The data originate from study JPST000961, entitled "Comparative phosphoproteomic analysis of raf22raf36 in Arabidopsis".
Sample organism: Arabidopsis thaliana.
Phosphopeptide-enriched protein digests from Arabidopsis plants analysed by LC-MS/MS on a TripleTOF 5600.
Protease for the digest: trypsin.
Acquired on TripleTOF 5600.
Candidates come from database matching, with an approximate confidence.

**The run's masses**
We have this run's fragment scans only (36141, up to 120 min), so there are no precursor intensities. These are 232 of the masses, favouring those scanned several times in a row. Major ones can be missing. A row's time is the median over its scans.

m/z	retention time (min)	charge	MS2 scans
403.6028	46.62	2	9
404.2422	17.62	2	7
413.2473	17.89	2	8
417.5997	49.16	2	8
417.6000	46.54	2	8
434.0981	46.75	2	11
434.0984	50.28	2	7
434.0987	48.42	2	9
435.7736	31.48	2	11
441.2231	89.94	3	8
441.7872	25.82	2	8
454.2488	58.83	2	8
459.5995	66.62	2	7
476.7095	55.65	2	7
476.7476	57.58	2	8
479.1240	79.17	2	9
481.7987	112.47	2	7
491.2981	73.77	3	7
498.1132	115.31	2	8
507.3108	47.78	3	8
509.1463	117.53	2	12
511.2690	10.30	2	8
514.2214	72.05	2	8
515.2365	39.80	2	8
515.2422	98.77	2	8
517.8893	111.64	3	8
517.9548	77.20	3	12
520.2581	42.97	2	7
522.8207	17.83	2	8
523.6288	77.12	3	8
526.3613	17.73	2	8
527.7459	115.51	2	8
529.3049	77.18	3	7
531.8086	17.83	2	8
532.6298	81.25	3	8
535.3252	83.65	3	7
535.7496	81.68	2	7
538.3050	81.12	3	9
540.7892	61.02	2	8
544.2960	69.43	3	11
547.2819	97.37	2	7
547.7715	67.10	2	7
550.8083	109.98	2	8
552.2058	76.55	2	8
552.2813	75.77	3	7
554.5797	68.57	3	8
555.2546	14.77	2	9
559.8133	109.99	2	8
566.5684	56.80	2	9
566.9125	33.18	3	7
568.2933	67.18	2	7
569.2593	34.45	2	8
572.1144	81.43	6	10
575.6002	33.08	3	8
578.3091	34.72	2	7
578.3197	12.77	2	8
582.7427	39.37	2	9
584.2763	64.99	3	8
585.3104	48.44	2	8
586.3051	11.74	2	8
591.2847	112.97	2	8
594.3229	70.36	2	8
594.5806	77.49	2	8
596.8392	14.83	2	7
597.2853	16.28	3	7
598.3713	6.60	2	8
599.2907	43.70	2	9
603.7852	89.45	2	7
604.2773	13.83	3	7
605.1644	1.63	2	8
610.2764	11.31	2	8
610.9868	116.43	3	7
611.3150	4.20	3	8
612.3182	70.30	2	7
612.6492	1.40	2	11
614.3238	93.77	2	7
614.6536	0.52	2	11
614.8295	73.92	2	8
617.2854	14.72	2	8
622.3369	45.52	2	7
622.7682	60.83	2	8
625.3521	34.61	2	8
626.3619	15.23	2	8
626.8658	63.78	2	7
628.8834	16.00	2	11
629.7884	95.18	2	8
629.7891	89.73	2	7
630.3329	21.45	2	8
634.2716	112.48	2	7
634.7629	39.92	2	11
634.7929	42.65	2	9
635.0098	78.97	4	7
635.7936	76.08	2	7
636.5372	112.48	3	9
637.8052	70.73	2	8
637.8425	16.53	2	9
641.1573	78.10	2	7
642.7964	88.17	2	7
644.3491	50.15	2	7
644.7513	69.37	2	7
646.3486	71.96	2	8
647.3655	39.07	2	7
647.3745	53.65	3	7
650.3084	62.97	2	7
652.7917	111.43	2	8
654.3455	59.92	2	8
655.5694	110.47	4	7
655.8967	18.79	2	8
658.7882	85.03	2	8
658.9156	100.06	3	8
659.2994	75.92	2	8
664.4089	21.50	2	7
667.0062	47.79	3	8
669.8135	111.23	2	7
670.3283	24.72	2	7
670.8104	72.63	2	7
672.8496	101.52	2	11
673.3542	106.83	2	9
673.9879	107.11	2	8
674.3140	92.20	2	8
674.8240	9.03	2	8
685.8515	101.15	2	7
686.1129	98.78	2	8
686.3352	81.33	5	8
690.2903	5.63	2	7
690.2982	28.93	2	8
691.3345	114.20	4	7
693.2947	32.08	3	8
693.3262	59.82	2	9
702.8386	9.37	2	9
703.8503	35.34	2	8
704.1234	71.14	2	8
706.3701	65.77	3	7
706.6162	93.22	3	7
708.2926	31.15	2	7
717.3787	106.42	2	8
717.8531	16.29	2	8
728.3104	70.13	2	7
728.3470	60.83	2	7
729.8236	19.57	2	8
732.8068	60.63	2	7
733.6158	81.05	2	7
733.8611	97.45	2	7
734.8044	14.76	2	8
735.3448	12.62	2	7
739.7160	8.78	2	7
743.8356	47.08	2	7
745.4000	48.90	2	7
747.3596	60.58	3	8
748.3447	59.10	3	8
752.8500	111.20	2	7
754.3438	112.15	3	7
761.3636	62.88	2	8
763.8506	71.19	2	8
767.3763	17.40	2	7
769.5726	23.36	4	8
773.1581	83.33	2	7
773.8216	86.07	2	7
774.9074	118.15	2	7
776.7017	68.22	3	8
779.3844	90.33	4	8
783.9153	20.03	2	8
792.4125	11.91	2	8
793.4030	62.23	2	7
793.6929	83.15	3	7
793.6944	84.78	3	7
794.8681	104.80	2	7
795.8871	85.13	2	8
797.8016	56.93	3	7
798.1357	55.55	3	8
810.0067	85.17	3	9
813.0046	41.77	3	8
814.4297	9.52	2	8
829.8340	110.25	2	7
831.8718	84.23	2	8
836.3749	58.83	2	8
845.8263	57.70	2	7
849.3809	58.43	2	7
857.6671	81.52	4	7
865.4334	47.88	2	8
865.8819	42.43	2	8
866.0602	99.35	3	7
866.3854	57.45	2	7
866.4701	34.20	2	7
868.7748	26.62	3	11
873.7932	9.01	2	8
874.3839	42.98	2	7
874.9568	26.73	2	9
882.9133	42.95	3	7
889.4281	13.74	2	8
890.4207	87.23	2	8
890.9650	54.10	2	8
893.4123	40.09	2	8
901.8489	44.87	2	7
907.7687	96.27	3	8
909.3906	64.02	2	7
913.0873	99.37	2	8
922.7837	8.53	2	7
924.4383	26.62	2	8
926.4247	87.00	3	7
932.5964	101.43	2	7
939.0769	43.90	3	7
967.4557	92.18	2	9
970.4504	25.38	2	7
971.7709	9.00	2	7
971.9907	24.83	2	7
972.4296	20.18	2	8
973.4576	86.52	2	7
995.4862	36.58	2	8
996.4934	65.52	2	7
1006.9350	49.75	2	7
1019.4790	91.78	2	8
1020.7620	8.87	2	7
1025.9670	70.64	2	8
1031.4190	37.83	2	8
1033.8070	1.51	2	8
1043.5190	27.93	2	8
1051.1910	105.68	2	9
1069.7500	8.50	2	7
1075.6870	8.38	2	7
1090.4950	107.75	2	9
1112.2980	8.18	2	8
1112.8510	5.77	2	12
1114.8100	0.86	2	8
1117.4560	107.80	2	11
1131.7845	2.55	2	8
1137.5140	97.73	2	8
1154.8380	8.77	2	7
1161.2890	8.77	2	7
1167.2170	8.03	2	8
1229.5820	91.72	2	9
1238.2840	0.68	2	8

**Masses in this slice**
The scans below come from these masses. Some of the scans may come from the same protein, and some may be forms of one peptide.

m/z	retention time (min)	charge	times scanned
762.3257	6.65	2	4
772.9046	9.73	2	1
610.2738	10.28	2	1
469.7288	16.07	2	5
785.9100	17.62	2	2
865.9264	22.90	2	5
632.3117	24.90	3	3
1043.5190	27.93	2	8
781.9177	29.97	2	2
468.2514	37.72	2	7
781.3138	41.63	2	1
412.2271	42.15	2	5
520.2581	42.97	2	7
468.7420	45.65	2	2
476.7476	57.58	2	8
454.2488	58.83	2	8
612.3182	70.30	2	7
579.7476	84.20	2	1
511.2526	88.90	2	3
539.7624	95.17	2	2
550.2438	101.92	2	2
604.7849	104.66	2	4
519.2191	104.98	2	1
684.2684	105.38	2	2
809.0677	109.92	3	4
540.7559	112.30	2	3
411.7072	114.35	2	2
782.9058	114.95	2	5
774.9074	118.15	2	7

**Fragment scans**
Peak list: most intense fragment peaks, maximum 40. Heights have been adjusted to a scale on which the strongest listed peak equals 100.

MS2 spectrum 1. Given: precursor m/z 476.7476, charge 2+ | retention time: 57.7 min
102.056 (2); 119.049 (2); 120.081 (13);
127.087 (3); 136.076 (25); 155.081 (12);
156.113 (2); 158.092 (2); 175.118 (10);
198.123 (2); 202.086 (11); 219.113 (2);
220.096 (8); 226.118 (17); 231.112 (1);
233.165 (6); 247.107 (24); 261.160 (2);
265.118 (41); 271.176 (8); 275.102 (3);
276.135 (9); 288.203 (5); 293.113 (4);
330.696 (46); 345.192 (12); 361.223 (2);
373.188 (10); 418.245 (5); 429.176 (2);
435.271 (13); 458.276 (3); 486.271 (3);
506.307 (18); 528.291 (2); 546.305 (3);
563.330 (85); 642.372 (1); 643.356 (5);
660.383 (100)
Leading candidate: EYPGAFIR [confident]
Source protein: Ribulose bisphosphate carboxylase small subunit 2B, chloroplastic (RBCS-2B, P10797) (or a close relative)
Labelled peaks:
  102.056 a1
  120.081 imm(F)
  127.087 int. PG-CO
  136.076 imm(Y)
  155.081 int. PG
  158.092 y1-NH3
  175.118 y1
  219.113 int. AF
  226.118 int. PGA
  233.165 int. FI-CO
  261.160 int. FI
  265.118 a2
  271.176 y2-NH3
  275.102 b2-H2O
  276.135 int. GAF
  288.203 y2
  293.113 b2
  330.696 y6++
  373.188 int. PGAF
  418.245 y3-NH3
  429.176 b4-H2O
  435.271 y3
  486.271 int. PGAFI
  506.307 y4
  546.305 y5-NH3
  563.330 y5
  643.356 y6-NH3
  660.383 y6

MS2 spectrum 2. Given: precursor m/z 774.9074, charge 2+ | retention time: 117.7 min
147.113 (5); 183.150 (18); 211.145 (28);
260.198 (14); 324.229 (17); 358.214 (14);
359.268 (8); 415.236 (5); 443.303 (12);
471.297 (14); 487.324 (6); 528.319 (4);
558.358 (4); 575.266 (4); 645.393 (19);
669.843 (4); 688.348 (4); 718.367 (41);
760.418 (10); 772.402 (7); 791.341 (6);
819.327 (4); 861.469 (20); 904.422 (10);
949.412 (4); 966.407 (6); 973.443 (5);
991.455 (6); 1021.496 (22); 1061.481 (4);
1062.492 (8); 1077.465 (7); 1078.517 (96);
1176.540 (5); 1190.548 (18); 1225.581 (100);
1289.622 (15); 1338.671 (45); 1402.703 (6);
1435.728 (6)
Leading candidate: LPLFGC[Carbamidomethyl]TDSAQVLK [confident]
Source protein: Ribulose bisphosphate carboxylase small subunit 2B, chloroplastic (RBCS-2B, P10797) (or a close relative)
Labelled peaks:
  147.113 y1
  183.150 a2
  211.145 b2
  260.198 y2
  324.229 b3
  358.214 int. PLF
  359.268 y3
  415.236 int. PLFG
  443.303 a4
  471.297 b4
  487.324 y4
  528.319 b5
  558.358 y5
  575.266 int. PLFGC[Carbamidomethyl]
  645.393 y6
  669.843 y12++
  688.348 b6
  718.367 y13++
  760.418 y7
  861.469 y8
  904.422 b8
  973.443 b9-H2O
  991.455 b9
  1021.496 y9
  1061.481 y10-NH3
  1062.492 b10
  1078.517 y10
  1190.548 b11
  1225.581 y11
  1289.622 b12
  1338.671 y12
  1402.703 b13
  1435.728 y13

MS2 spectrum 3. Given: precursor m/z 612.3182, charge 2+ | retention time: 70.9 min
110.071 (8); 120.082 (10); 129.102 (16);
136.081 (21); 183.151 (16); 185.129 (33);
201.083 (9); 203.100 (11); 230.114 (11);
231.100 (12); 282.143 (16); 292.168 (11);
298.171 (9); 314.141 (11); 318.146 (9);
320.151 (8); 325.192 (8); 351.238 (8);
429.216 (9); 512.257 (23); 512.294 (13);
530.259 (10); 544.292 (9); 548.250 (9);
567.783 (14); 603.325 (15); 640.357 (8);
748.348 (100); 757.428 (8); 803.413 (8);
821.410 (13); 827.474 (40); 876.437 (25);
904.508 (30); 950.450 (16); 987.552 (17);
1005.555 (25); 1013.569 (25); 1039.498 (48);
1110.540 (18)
Leading candidate: IAYKPPSFTEA [confident]
Source protein: Ribulose bisphosphate carboxylase small subunit 2B, chloroplastic (RBCS-2B, P10797) (or a close relative)
Labelled peaks:
  120.082 imm(F)
  185.129 b2
  201.083 y2-H2O
  231.100 int. TE
  282.143 int. PPS
  292.168 int. YK
  320.151 y3
  429.216 int. PPSF
  530.259 int. PPSFT
  603.325 p-H2O++
  748.348 y7
  757.428 b7
  876.437 y8
  904.508 b8
  1005.555 b9
  1039.498 y9
  1110.540 y10

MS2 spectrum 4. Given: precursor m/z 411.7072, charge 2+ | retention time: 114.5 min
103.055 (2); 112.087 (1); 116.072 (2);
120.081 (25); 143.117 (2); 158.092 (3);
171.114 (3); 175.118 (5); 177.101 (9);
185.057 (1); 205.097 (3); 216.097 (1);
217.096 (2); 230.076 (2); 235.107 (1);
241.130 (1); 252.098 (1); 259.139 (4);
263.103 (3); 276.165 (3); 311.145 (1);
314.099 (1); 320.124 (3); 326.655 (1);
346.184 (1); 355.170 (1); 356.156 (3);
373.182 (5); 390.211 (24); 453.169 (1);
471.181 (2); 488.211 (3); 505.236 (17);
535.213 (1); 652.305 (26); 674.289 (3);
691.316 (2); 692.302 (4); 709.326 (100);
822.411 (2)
Leading candidate: IGFDNTR [confident]
Source protein: Ribulose bisphosphate carboxylase small subunit 2B, chloroplastic (RBCS-2B, P10797) (or a close relative)
Labelled peaks:
  112.087 imm(R-NH3)
  120.081 imm(F)
  143.117 a2
  158.092 y1-NH3
  171.114 b2
  175.118 y1
  177.101 int. GF-CO
  205.097 int. GF
  216.097 int. NT
  230.076 int. DN
  235.107 int. FD-CO
  259.139 y2-NH3
  263.103 int. FD
  276.165 y2
  320.124 int. GFD
  326.655 y5++
  355.170 y6++
  373.182 y3-NH3
  390.211 y3
  488.211 y4-NH3
  505.236 y4
  652.305 y5
  691.316 y6-H2O
  692.302 y6-NH3
  709.326 y6
  822.411 p

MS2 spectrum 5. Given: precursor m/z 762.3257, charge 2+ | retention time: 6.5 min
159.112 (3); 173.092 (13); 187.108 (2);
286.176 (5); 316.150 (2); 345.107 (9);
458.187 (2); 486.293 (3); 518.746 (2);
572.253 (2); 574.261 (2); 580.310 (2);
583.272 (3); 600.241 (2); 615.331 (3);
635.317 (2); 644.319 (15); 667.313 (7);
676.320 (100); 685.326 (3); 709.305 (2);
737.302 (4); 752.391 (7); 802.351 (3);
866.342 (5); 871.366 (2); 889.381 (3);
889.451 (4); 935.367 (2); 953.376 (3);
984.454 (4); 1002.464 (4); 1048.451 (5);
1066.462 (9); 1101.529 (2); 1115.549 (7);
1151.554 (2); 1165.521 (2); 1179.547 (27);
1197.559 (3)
Leading candidate: DGGDLEWM[Oxidation]DREGK [possible]
Source protein: Putative E3 ubiquitin-protein ligase XBAT35 (XBAT35, Q4FE47), if the peptide is right
Labelled peaks:
  187.108 y2-NH3
  316.150 y3-NH3
  345.107 b4
  458.187 b5
  1002.464 y8-CH4SO
  1048.451 y8-H2O
  1066.462 y8
  1115.549 y9-CH4SO
  1179.547 y9

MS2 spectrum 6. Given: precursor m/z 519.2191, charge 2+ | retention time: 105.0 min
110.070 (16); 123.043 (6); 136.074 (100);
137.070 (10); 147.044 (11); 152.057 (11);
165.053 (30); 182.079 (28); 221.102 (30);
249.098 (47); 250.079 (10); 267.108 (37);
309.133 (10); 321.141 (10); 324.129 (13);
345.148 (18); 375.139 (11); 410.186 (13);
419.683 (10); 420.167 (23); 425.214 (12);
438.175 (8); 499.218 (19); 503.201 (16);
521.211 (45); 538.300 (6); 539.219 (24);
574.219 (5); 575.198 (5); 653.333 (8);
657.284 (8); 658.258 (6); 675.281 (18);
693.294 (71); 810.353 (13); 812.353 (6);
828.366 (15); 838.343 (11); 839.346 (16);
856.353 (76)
Leading candidate: EHGNTPGYY [confident]
Source protein: Ribulose bisphosphate carboxylase small subunit 2B, chloroplastic (RBCS-2B, P10797) (or a close relative)
Labelled peaks:
  110.070 imm(H)
  136.074 imm(Y)
  182.079 y1
  249.098 b2-H2O
  267.108 b2
  324.129 b3
  345.148 y2
  419.683 b8-H2O++
  420.167 b4-H2O
  438.175 b4
  499.218 y4
  521.211 b5-H2O
  539.219 b5
  675.281 b7-H2O
  693.294 b7
  828.366 a8
  838.343 b8-H2O
  856.353 b8

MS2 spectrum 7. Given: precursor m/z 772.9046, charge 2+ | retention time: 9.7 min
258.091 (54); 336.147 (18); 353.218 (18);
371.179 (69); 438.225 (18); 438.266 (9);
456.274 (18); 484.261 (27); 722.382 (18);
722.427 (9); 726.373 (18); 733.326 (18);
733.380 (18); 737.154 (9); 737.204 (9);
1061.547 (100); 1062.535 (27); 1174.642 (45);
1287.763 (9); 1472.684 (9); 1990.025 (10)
Leading candidate: PC[Carbamidomethyl]IIPLEGGVASGFK [likely]
Source protein: Villin-3 (VLN3, O81645) (or a close relative), if the peptide is right
Labelled peaks:
  258.091 b2
  371.179 b3
  484.261 b4
  722.382 y8
  1061.547 y11
  1174.642 y12

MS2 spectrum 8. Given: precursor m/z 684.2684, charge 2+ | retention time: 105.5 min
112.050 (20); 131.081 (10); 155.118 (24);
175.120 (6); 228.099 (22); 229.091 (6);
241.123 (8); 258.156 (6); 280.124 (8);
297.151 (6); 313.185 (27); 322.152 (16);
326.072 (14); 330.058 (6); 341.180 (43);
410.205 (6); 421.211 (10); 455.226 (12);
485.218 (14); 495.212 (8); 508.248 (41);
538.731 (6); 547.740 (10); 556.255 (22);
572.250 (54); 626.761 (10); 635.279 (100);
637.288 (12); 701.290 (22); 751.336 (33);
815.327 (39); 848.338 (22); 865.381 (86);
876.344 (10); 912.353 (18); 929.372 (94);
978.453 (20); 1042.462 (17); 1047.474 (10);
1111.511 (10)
Leading candidate: S[Phospho]ASINNESYM[Oxidation]R [likely]; or SAS[Phospho]INNESYM[Oxidation]R [unlikely]
Same sequence; the site is what is uncertain.
Source protein: Probable transcriptional regulator SLK2 (SLK2, Q94BP0)
Labelled peaks (top candidate):
  175.120 y1
  228.099 b3-H3PO4
  229.091 int. NN
  258.156 y2-CH4SO
  322.152 y2
  326.072 b3
  341.180 b4-H3PO4
  455.226 b5-H3PO4
  485.218 y3
  508.248 y4-CH4SO
  556.255 y9-H2O++
  572.250 y4
  635.279 p-H3PO4++
  637.288 y5-CH4SO
  701.290 y5
  751.336 y6-CH4SO
  815.327 y6
  865.381 y7-CH4SO
  912.353 y7-NH3
  929.372 y7
  1042.462 y8

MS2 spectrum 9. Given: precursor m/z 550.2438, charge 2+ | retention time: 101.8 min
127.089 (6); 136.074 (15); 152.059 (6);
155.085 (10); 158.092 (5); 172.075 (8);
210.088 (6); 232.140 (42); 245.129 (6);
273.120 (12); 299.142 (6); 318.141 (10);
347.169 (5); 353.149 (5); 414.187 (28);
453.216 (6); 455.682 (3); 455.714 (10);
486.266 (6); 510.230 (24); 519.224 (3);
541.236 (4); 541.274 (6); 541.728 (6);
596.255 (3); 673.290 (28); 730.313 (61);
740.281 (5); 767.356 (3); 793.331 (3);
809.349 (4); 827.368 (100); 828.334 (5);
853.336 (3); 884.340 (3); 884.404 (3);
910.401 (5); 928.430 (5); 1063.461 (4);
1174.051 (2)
Leading candidate: GNTPGYYDGR [confident]
Source protein: Ribulose bisphosphate carboxylase small subunit 2B, chloroplastic (RBCS-2B, P10797) (or a close relative)
Labelled peaks:
  136.074 imm(Y)
  158.092 y1-NH3
  172.075 b2
  232.140 y2
  245.129 a3
  273.120 b3
  347.169 y3
  353.149 b4-NH3
  414.187 y7++
  455.714 y8-H2O++
  510.230 y4
  541.236 p-H2O++
  541.728 p-NH3++
  673.290 y5
  730.313 y6
  809.349 y7-H2O
  827.368 y7
  910.401 y8-H2O
  928.430 y8

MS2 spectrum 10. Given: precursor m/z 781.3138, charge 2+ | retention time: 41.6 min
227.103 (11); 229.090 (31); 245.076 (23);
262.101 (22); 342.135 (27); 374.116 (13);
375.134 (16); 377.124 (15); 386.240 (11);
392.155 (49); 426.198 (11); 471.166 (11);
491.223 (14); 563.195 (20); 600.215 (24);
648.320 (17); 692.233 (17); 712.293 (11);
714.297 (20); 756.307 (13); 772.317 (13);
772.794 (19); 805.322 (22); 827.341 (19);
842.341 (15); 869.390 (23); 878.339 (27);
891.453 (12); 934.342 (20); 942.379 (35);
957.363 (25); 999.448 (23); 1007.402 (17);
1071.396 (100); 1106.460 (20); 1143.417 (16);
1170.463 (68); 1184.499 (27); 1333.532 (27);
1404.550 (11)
Leading candidate: NNYVEDDENM[Oxidation]FR [probable]
Source protein: Glycylpeptide N-tetradecanoyltransferase 1 (NMT1, Q9LTR9)
Labelled peaks:
  229.090 b2
  245.076 int. ED
  375.134 b3-NH3
  392.155 b3
  491.223 b4
  772.317 p-H2O++
  772.794 p-NH3++
  827.341 y6
  942.379 y7
  1007.402 y8-CH4SO
  1071.396 y8
  1170.463 y9
  1333.532 y10
Another precursor seems to contribute: GVPEDEELEDADQD [z=2] - y2 262.101, y5 563.195, y6 692.233, y7 805.322, b8 869.390

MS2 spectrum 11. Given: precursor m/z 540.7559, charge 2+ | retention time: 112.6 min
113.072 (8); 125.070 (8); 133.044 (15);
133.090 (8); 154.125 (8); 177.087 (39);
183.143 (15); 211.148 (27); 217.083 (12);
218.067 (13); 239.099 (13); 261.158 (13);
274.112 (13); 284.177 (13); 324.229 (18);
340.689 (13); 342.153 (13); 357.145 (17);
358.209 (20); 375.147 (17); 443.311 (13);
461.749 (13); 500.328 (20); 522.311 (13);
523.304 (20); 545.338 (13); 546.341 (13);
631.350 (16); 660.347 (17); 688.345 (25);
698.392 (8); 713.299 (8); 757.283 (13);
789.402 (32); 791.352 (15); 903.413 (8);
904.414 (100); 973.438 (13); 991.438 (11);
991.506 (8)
Relative to scan 2, the neutral mass is about 468.30 Da lighter. Shared peaks include that scan's b2, b3, b6, b8 and b9. Moved by the same mass: scan 2's y6 to 177.087 (y2 here), y11 to 757.283 (y7 here).
Leading candidate: LPLFGC[Carbamidomethyl]TDSA [probable]
Source protein: Ribulose bisphosphate carboxylase small subunit 2B, chloroplastic (RBCS-2B, P10797) (or a close relative)
Labelled peaks:
  133.044 imm(C(cam))
  177.087 y2
  211.148 b2
  217.083 int. TD
  324.229 b3
  375.147 y4-H2O
  688.345 b6
  757.283 y7
  789.402 b7
  904.414 b8
  973.438 b9-H2O
  991.438 b9

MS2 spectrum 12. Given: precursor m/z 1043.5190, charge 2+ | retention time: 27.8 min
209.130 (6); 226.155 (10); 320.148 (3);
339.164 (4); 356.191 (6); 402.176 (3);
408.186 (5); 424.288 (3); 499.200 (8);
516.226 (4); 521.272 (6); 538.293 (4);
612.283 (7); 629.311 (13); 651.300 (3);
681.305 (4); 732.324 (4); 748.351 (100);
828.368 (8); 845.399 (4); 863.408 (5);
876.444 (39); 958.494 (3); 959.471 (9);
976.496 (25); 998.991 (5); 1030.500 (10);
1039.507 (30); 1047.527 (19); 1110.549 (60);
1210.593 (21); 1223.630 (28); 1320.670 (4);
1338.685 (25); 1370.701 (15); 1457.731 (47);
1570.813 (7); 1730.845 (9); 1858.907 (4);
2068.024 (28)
Relative to scan 3, the neutral mass is about 862.40 Da heavier. Recurring here: that scan's y3, y7, y8, y9 and y10. Shifted by that mass: that scan's b2 to 1047.527 (b9 here).
Leading candidate: QVQC[Carbamidomethyl]ISFIAYKPPSFTEA [confident]
Source protein: Ribulose bisphosphate carboxylase small subunit 2B, chloroplastic (RBCS-2B, P10797) (or a close relative)
Labelled peaks:
  226.155 int. KP
  320.148 y3
  339.164 b3-NH3
  356.191 b3
  499.200 b4-NH3
  516.226 b4
  612.283 b5-NH3
  629.311 b5
  651.300 y6
  748.351 y7
  845.399 b7-H2O
  863.408 b7
  876.444 y8
  958.494 b8-H2O
  959.471 b8-NH3
  976.496 b8
  998.991 b17++
  1030.500 b9-NH3
  1039.507 y9
  1047.527 b9
  1110.549 y10
  1210.593 b10
  1223.630 y11
  1320.670 b11-H2O
  1338.685 b11
  1370.701 y12
  1457.731 y13
  1570.813 y14
  1730.845 y15
  1858.907 y16

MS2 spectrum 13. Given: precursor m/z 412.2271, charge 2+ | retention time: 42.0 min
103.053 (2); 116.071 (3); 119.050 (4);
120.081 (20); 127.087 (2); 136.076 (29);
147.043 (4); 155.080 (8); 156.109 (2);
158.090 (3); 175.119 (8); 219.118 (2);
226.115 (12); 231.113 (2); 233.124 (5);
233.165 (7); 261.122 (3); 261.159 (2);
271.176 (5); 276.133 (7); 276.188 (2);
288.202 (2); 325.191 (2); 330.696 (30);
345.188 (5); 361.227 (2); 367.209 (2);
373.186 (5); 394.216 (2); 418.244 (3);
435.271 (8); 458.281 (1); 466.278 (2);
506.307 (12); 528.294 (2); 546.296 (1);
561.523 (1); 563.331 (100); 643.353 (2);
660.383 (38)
Leading candidate: YPPPPPR [likely]
Source protein: hypothetical protein (AT9943_LOCUS1560, A0A7G2DXL7), if the peptide is right
Labelled peaks:
  136.076 imm(Y)
  158.090 y1-NH3
  175.119 y1
  261.122 b2
  330.696 y6++
  466.278 y4
  563.331 y5
  643.353 y6-NH3
  660.383 y6

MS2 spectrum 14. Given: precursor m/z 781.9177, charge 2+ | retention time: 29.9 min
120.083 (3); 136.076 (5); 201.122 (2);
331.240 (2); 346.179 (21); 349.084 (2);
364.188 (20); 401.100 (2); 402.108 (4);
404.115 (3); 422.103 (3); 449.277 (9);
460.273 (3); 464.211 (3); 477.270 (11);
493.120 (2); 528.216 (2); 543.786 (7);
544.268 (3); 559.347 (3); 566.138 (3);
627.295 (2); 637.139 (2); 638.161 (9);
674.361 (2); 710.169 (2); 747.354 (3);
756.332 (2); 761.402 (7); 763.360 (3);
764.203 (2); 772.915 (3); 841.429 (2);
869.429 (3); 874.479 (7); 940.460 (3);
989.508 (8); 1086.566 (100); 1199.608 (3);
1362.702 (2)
Leading candidate: LSYLPDLSDVELAK [confident]
Source protein: Ribulose bisphosphate carboxylase small subunit 2B, chloroplastic (RBCS-2B, P10797) (or a close relative)
Labelled peaks:
  136.076 imm(Y)
  201.122 b2
  331.240 y3
  346.179 b3-H2O
  364.188 b3
  449.277 a4
  460.273 y4
  477.270 b4
  543.786 y10++
  559.347 y5
  627.295 int. PDLSDV
  674.361 y6
  761.402 y7
  772.915 p-H2O++
  874.479 y8
  989.508 y9
  1086.566 y10
  1362.702 y12

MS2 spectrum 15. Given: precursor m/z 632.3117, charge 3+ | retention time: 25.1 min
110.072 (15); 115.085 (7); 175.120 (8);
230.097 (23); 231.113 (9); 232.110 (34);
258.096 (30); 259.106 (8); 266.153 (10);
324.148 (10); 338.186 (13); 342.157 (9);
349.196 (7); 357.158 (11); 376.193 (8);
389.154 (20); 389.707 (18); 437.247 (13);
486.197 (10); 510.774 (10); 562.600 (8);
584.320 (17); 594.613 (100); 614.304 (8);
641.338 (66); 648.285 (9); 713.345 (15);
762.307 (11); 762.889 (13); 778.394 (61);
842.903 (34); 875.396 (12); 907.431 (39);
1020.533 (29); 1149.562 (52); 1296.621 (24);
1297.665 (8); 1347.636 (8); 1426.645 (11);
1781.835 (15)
Leading candidate: IPC[Carbamidomethyl]VEFELEHGFVYR [confident]
Source protein: Ribulose bisphosphate carboxylase small subunit 2B, chloroplastic (RBCS-2B, P10797) (or a close relative)
Labelled peaks:
  110.072 imm(H)
  175.120 y1
  338.186 y2
  342.157 int. HGF
  357.158 int. PC[Carbamidomethyl]V
  389.707 y6++
  437.247 y3
  510.774 y8++
  584.320 y4
  594.613 y14+++
  641.338 y5
  713.345 y11++
  762.889 y12++
  778.394 y6
  842.903 y13++
  875.396 b7
  907.431 y7
  1020.533 y8
  1149.562 y9
  1296.621 y10
  1781.835 y14

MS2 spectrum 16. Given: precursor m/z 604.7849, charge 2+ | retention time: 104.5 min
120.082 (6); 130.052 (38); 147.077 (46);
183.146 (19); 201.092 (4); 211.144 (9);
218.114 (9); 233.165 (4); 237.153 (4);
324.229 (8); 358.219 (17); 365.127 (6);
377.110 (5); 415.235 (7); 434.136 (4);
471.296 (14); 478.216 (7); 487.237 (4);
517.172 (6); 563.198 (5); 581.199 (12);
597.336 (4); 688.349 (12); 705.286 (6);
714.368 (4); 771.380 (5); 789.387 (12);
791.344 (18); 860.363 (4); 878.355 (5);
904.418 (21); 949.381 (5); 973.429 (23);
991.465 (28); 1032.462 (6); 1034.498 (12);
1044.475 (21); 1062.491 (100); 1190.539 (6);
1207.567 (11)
Compared with scan 11, this peptide measures about 128.06 Da heavier. Recurring here: that scan's b2, b3, b6, b7 and b8.
Leading candidate: LPLFGC[Carbamidomethyl]TDSAQ [probable]
Source protein: Ribulose bisphosphate carboxylase small subunit 2B, chloroplastic (RBCS-2B, P10797) (or a close relative)
Labelled peaks:
  120.082 imm(F)
  130.052 y1-NH3
  147.077 y1
  183.146 a2
  211.144 b2
  218.114 y2
  324.229 b3
  365.127 int. FGC[Carbamidomethyl]
  377.110 int. C[Carbamidomethyl]TD
  415.235 int. PLFG
  434.136 int. GC[Carbamidomethyl]TD
  471.296 b4
  688.349 b6
  771.380 b7-H2O
  789.387 b7
  904.418 b8
  991.465 b9
  1034.498 a10
  1044.475 b10-H2O
  1062.491 b10

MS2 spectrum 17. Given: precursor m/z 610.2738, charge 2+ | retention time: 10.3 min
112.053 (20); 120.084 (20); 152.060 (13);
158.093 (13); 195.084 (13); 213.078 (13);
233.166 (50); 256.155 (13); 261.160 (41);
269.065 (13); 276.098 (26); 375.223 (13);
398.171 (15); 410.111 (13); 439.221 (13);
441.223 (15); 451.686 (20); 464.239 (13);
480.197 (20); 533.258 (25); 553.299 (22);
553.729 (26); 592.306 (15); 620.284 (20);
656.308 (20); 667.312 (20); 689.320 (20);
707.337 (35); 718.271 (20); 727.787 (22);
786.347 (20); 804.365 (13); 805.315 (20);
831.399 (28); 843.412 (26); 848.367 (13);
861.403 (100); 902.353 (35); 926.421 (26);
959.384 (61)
Leading candidate: IFGPSSS[Phospho]TTSR [possible]; or IFGPSSSTTS[Phospho]R [unlikely]; or IFGPSSSTT[Phospho]SR [unlikely]; or IFGPSSST[Phospho]TSR [unlikely]
Same sequence; the site is what is uncertain.
Source protein: Probable receptor-like protein kinase At1g49730 (At1g49730, Q9FX99)
Labelled peaks (top candidate):
  158.093 y1-NH3
  233.166 a2
  261.160 b2
  451.686 y8++
  464.239 y4
  480.197 y9++
  533.258 y5-H3PO4
  553.729 y10++
  707.337 y7-H3PO4
  718.271 y6
  805.315 y7
  861.403 y9-H3PO4
  902.353 y8
  959.384 y9

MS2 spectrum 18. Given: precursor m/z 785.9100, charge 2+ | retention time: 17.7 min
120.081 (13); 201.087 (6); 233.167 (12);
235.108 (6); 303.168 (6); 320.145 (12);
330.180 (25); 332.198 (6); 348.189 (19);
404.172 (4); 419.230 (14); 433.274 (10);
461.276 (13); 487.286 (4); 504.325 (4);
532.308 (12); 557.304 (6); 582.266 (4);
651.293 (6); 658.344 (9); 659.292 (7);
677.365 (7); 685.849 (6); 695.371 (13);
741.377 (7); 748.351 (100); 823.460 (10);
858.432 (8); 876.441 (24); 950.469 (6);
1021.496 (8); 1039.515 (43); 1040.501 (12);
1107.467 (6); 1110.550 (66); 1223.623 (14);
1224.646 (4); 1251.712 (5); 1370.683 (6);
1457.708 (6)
Against scan 3, the neutral mass is about 347.18 Da heavier. The peaks in common include scan 3's y3, y7, y8, y9 and y10. Moved by the same mass: that scan's b2 to 532.308 (b5 here).
Leading candidate: ISFIAYKPPSFTEA [confident]
Source protein: Ribulose bisphosphate carboxylase small subunit 2B, chloroplastic (RBCS-2B, P10797) (or a close relative)
Labelled peaks:
  120.081 imm(F)
  201.087 y2-H2O
  235.108 int. SF
  320.145 y3
  330.180 b3-H2O
  348.189 b3
  461.276 b4
  532.308 b5
  651.293 y6
  677.365 b6-H2O
  685.849 y12++
  695.371 b6
  741.377 b13++
  748.351 y7
  823.460 b7
  858.432 y8-H2O
  876.441 y8
  1021.496 y9-H2O
  1039.515 y9
  1110.550 y10
  1223.623 y11
  1370.683 y12
  1457.708 y13

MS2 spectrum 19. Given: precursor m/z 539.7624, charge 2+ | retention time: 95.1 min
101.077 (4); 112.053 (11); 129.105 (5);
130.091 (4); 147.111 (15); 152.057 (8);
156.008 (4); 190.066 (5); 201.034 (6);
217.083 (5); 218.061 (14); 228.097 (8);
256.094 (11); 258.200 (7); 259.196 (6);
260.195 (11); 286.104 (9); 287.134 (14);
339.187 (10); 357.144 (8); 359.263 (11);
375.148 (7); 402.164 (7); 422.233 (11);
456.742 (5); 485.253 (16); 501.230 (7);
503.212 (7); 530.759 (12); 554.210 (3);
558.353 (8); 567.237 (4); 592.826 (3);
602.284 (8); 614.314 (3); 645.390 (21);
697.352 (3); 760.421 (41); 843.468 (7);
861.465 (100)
Compared with scan 2, this peptide measures about 470.29 Da lighter. The peaks in common include scan 2's y1, y2, y3, y5, y6, y7 and y8. Shifted by that mass: scan 2's b6 to 218.061 (b2 here).
Leading candidate: GC[Carbamidomethyl]TDSAQVLK [confident]
Source protein: Ribulose bisphosphate carboxylase small subunit 2B, chloroplastic (RBCS-2B, P10797) (or a close relative)
Labelled peaks:
  147.111 y1
  190.066 a2
  218.061 b2
  260.195 y2
  287.134 int. SAQ
  359.263 y3
  375.148 int. TDSA
  422.233 y8-H2O++
  530.759 p-H2O++
  558.353 y5
  645.390 y6
  760.421 y7
  843.468 y8-H2O
  861.465 y8

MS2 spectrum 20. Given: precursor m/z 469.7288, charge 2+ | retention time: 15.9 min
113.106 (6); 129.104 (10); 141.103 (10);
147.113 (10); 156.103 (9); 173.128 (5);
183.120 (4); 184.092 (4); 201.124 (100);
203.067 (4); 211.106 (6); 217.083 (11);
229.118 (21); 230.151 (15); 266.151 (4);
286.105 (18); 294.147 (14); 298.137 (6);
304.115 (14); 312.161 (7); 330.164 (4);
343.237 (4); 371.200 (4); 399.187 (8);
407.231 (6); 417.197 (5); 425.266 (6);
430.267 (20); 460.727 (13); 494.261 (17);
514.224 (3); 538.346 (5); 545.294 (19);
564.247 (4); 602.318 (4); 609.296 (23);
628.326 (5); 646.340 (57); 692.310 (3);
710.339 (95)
Leading candidate: DLTDSLM[Oxidation]K [confident]
Source protein: Actin-7 (ACT7, P53492)
Labelled peaks:
  129.104 y1-H2O
  147.113 y1
  201.124 a2
  203.067 int. DS
  211.106 b2-H2O
  217.083 int. TD
  229.118 b2
  230.151 y2-CH4SO
  286.105 int. TDS-H2O
  294.147 y2
  304.115 int. TDS
  312.161 b3-H2O
  330.164 b3
  407.231 y3
  417.197 int. LTDS
  430.267 y4-CH4SO
  460.727 p-H2O++
  494.261 y4
  545.294 y5-CH4SO
  609.296 y5
  646.340 y6-CH4SO
  710.339 y6

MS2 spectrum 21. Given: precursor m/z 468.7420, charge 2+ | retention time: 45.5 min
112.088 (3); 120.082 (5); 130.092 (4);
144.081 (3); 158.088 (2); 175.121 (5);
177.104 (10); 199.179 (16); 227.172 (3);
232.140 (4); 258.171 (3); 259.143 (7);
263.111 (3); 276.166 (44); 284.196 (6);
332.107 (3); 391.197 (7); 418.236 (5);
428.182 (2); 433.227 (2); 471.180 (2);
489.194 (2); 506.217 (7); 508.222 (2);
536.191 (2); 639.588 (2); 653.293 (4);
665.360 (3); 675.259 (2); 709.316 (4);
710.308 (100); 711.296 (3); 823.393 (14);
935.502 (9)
Against scan 4, the neutral mass is about 114.07 Da heavier. Recurring here: that scan's y1 and y2. Moved by the same mass: that scan's y6 to 823.393 (y7 here).
Leading candidate: IIGFDN[Deamidated]TR [confident]
Source protein: Ribulose bisphosphate carboxylase small subunit 2B, chloroplastic (RBCS-2B, P10797) (or a close relative)
Labelled peaks:
  112.088 imm(R-NH3)
  120.082 imm(F)
  175.121 y1
  199.179 a2
  227.172 b2
  259.143 y2-NH3
  276.166 y2
  284.196 b3
  332.107 int. DN[Deamidated]T
  391.197 y3
  489.194 y4-NH3
  506.217 y4
  653.293 y5
  710.308 y6
  823.393 y7

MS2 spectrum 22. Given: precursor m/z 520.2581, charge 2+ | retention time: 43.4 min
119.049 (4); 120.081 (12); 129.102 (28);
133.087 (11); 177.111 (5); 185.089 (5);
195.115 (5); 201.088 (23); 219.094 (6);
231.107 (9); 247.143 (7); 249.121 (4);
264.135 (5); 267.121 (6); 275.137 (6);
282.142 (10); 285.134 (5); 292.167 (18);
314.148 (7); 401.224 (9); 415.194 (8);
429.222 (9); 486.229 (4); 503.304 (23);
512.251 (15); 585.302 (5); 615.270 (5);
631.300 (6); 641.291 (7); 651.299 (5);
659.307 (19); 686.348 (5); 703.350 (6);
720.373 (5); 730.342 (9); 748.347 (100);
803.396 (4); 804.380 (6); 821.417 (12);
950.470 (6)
Against scan 3, the neutral mass is about 184.12 Da lighter. Recurring here: that scan's y7. Moved by the same mass: that scan's b8 to 720.373 (b6 here), b9 to 821.417 (b7 here).
Leading candidate: YKPPSFTEA [confident]
Source protein: Ribulose bisphosphate carboxylase small subunit 2B, chloroplastic (RBCS-2B, P10797) (or a close relative)
Labelled peaks:
  120.081 imm(F)
  195.115 int. PP
  201.088 y2-H2O
  219.094 y2
  264.135 int. PPS-H2O
  275.137 b2-NH3
  282.142 int. PPS
  292.167 b2
  651.299 y6
  659.307 int. PPSFTE
  703.350 b6-NH3
  720.373 b6
  730.342 y7-H2O
  748.347 y7
  803.396 b7-H2O
  804.380 b7-NH3
  821.417 b7
  950.470 b8

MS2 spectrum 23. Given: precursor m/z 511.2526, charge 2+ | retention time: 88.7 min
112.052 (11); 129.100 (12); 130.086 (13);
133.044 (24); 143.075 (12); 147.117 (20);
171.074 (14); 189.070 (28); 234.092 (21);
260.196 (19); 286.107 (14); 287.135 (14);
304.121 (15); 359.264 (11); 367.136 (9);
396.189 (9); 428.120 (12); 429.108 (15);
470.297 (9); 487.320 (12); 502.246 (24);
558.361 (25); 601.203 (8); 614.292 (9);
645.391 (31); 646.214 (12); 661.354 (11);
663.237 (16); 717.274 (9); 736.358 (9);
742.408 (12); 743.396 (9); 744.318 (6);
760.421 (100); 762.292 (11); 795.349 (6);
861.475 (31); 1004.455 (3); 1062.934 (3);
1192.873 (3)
Against scan 19, the neutral mass is about 57.02 Da lighter. The peaks in common include scan 19's y2, y3, y5, y6, y7 and y8.
Leading candidate: C[Carbamidomethyl]TDSAQVLK [confident]
Source protein: Ribulose bisphosphate carboxylase small subunit 2B, chloroplastic (RBCS-2B, P10797) (or a close relative)
Labelled peaks:
  130.086 y1-NH3
  133.044 a1
  234.092 a2
  260.196 y2
  287.135 int. SAQ
  359.264 y3
  470.297 y4-NH3
  487.320 y4
  502.246 p-H2O++
  558.361 y5
  645.391 y6
  646.214 b6-NH3
  663.237 b6
  742.408 y7-H2O
  743.396 y7-NH3
  760.421 y7
  861.475 y8

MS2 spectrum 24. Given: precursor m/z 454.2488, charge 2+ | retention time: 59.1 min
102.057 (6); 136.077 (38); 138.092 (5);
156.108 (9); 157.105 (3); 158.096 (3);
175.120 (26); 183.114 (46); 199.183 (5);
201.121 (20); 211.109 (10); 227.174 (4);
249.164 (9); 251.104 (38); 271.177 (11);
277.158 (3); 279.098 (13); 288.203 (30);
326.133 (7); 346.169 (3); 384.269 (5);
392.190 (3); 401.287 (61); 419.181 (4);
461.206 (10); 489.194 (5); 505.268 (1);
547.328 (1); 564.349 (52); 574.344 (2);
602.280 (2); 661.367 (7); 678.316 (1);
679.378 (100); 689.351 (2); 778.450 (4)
Leading candidate: EVDYLLR [possible]; or EVDYLIR [possible]
The I/L forms fit the peaks equally well.
Source protein: Ribulose bisphosphate carboxylase small subunit 2B, chloroplastic (RBCS-2B, P10797) (or a close relative)
Labelled peaks (top candidate):
  136.077 imm(Y)
  175.120 y1
  201.121 a2
  211.109 b2-H2O
  227.174 int. LL
  251.104 int. DY-CO
  271.177 y2-NH3
  279.098 int. DY
  288.203 y2
  326.133 b3-H2O
  401.287 y3
  489.194 b4-H2O
  505.268 int. DYLL
  547.328 y4-NH3
  564.349 y4
  602.280 b5-H2O
  661.367 y5-H2O
  679.378 y5
  778.450 y6

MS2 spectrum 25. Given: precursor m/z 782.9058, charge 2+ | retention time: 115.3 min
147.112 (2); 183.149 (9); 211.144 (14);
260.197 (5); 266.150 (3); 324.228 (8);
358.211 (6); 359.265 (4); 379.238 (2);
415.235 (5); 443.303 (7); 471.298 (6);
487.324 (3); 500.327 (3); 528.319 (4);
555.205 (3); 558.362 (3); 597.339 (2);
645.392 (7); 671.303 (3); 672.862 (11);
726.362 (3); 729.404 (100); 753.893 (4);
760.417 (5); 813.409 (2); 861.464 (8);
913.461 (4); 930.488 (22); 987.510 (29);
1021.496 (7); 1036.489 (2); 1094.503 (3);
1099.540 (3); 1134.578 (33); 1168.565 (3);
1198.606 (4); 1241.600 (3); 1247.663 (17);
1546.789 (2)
Leading candidate: no peptide assigned

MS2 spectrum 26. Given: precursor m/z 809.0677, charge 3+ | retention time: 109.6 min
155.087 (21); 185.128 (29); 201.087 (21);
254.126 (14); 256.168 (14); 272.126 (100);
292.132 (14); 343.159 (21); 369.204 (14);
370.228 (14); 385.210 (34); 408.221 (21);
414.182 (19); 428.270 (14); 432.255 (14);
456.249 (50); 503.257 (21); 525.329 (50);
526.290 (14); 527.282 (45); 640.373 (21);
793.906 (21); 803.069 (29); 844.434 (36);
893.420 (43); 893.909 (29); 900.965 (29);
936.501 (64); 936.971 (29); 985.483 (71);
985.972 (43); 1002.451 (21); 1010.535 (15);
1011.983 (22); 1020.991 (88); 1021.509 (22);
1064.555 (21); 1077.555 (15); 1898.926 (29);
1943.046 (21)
Leading candidate: AEALAALTSAFNSSPSSKS[Phospho]PPRR [possible]; or AEALAALTSAFNSS[Phospho]PSSKSPPRR [unlikely]; or AEALAALTS[Phospho]AFNSSPSSKSPPRR [unlikely]; or AEALAALTSAFNSSPSS[Phospho]KSPPRR [unlikely]
Same sequence; the site is what is uncertain.
Source protein: Villin-3 (VLN3, O81645), if the peptide is right
Labelled peaks (top candidate):
  185.128 int. AL
  201.087 b2
  256.168 int. ALA
  272.126 b3
  385.210 b4
  428.270 y3
  456.249 b5
  525.329 y4
  527.282 b6
  640.373 b7
  793.906 y15-H3PO4++
  803.069 p-H2O+++
  844.434 y16-H3PO4++
  893.420 y16++
  900.965 y17-H3PO4++
  936.501 y18-H3PO4++
  985.483 y18++
  1011.983 y19-H2O++
  1020.991 y19++
  1077.555 y20++
  1898.926 y17
  1943.046 y19-H3PO4

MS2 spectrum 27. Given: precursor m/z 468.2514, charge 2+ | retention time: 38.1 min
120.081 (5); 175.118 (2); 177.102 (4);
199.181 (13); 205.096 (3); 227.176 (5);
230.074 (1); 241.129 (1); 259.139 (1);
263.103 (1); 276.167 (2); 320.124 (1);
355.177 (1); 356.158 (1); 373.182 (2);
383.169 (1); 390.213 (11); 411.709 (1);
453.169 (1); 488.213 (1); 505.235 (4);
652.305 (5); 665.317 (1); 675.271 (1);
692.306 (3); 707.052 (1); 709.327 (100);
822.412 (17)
Compared with scan 21, this peptide measures about 0.98 Da lighter. Shared peaks include scan 21's b2, y1 and y2. Shifted by that mass: scan 21's y3 to 390.213, y4 to 505.235, y5 to 652.305, y6 to 709.327, y7 to 822.412.
Leading candidate: IIGFDNTR [confident]
Source protein: Ribulose bisphosphate carboxylase small subunit 2B, chloroplastic (RBCS-2B, P10797) (or a close relative)
Labelled peaks:
  120.081 imm(F)
  175.118 y1
  177.102 int. GF-CO
  199.181 a2
  205.096 int. GF
  227.176 b2
  259.139 y2-NH3
  263.103 int. FD
  276.167 y2
  320.124 int. GFD
  373.182 y3-NH3
  390.213 y3
  411.709 y7++
  488.213 y4-NH3
  505.235 y4
  652.305 y5
  692.306 y6-NH3
  709.327 y6
  822.412 y7

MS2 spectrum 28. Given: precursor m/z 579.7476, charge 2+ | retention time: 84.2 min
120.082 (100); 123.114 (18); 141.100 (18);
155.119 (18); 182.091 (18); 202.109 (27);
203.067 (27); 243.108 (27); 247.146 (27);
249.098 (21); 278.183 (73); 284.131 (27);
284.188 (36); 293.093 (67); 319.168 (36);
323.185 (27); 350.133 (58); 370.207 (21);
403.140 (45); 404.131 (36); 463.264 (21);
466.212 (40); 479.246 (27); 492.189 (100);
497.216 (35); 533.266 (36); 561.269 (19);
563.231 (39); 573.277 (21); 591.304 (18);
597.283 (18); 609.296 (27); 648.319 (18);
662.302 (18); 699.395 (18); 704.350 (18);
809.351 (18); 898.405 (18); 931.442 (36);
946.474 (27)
Leading candidate: SDFFVAAQNC[Carbamidomethyl] [confident]
Source protein: Triosephosphate isomerase, cytosolic (CTIMC, P48491)
Labelled peaks:
  120.082 imm(F)
  203.067 b2
  293.093 y2
  350.133 b3
  370.207 int. VAAQ
  403.140 y3-H2O
  404.131 y3-NH3
  492.189 y4
  563.231 y5
  662.302 y6
  809.351 y7

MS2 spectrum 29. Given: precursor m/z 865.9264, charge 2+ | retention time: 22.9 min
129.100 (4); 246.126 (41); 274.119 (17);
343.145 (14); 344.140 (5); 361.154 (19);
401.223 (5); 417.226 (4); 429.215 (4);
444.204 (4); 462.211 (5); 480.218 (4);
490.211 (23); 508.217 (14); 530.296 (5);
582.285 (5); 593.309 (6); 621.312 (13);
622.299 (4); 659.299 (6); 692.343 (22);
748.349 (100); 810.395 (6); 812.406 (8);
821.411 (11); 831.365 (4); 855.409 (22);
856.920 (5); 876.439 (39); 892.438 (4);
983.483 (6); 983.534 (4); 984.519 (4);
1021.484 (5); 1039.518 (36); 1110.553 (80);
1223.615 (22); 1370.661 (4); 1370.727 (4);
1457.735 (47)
Compared with scan 18, the neutral mass is about 160.03 Da heavier. Shared peaks include that scan's y7, y8, y9, y10, y11 and y13. Shifted by that mass: that scan's b3 to 508.217 (b4 here), b4 to 621.312 (b5 here), b5 to 692.343 (b6 here), b6 to 855.409 (b7 here), b7 to 983.483 (b8 here).
Leading candidate: C[Carbamidomethyl]ISFIAYKPPSFTEA [confident]
Source protein: Ribulose bisphosphate carboxylase small subunit 2B, chloroplastic (RBCS-2B, P10797) (or a close relative)
Labelled peaks:
  246.126 a2
  274.119 b2
  343.145 b3-H2O
  361.154 b3
  429.215 int. PPSF
  490.211 b4-H2O
  508.217 b4
  593.309 a5
  621.312 b5
  659.299 int. PPSFTE
  692.343 b6
  748.349 y7
  812.406 b14-H2O++
  821.411 b14++
  855.409 b7
  856.920 p-H2O++
  876.439 y8
  983.483 b8
  1021.484 y9-H2O
  1039.518 y9
  1110.553 y10
  1223.615 y11
  1457.735 y13

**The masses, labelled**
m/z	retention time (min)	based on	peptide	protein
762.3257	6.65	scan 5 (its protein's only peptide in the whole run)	DGGDLEWM[Oxidation]DREGK (only a guess)	XBAT35, if the peptide is right (rests on one peptide)
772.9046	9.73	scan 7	PC[Carbamidomethyl]IIPLEGGVASGFK (uncertain)	VLN3 (or a close relative), if the peptide is right
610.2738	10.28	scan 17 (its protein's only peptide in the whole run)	IFGPSSS[Phospho]TTSR (site uncertain)	At1g49730 (rests on one peptide)
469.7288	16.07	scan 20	DLTDSLM[Oxidation]K	ACT7
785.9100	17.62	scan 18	ISFIAYKPPSFTEA	RBCS-2B (or a close relative)
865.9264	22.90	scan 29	C[Carbamidomethyl]ISFIAYKPPSFTEA	RBCS-2B (or a close relative)
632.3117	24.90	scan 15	IPC[Carbamidomethyl]VEFELEHGFVYR	RBCS-2B (or a close relative)
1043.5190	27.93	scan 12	QVQC[Carbamidomethyl]ISFIAYKPPSFTEA	RBCS-2B (or a close relative)
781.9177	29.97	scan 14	LSYLPDLSDVELAK	RBCS-2B (or a close relative)
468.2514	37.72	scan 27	IIGFDNTR	RBCS-2B (or a close relative)
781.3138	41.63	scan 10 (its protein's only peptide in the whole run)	NNYVEDDENM[Oxidation]FR	NMT1 (rests on one peptide)
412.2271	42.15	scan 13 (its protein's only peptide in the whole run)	YPPPPPR (uncertain)	hypothetical protein (A0A7G2DXL7), if the peptide is right (rests on one peptide)
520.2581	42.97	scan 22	YKPPSFTEA	RBCS-2B (or a close relative)
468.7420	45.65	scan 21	IIGFDN[Deamidated]TR	RBCS-2B (or a close relative)
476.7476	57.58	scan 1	EYPGAFIR	RBCS-2B (or a close relative)
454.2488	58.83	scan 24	EVDYLLR (I or L uncertain)	RBCS-2B (or a close relative)
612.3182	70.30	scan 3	IAYKPPSFTEA	RBCS-2B (or a close relative)
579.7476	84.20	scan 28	SDFFVAAQNC[Carbamidomethyl]	CTIMC
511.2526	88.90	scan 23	C[Carbamidomethyl]TDSAQVLK	RBCS-2B (or a close relative)
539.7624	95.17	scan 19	GC[Carbamidomethyl]TDSAQVLK	RBCS-2B (or a close relative)
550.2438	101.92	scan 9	GNTPGYYDGR	RBCS-2B (or a close relative)
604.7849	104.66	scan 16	LPLFGC[Carbamidomethyl]TDSAQ	RBCS-2B (or a close relative)
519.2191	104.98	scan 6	EHGNTPGYY	RBCS-2B (or a close relative)
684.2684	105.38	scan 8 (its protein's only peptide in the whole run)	S[Phospho]ASINNESYM[Oxidation]R (site uncertain)	SLK2 (rests on one peptide)
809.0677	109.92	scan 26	AEALAALTSAFNSSPSSKS[Phospho]PPRR (only a guess)	VLN3, if the peptide is right
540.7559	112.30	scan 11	LPLFGC[Carbamidomethyl]TDSA	RBCS-2B (or a close relative)
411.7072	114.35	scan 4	IGFDNTR	RBCS-2B (or a close relative)
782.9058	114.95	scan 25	unassigned	-
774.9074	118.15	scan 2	LPLFGC[Carbamidomethyl]TDSAQVLK	RBCS-2B (or a close relative)

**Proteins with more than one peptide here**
- Scans 1, 2, 3, 4, 6, 9, 11, 12, 14, 15, 16, 18, 19, 21, 22, 23, 24, 27 and 29: 18 peptides of Ribulose bisphosphate carboxylase small subunit 2B, chloroplastic (RBCS-2B, P10797). These scans cover residues 70-90, 94-120, 127-140 and 148-181 of its 181 residues. Each could also come from a close relative.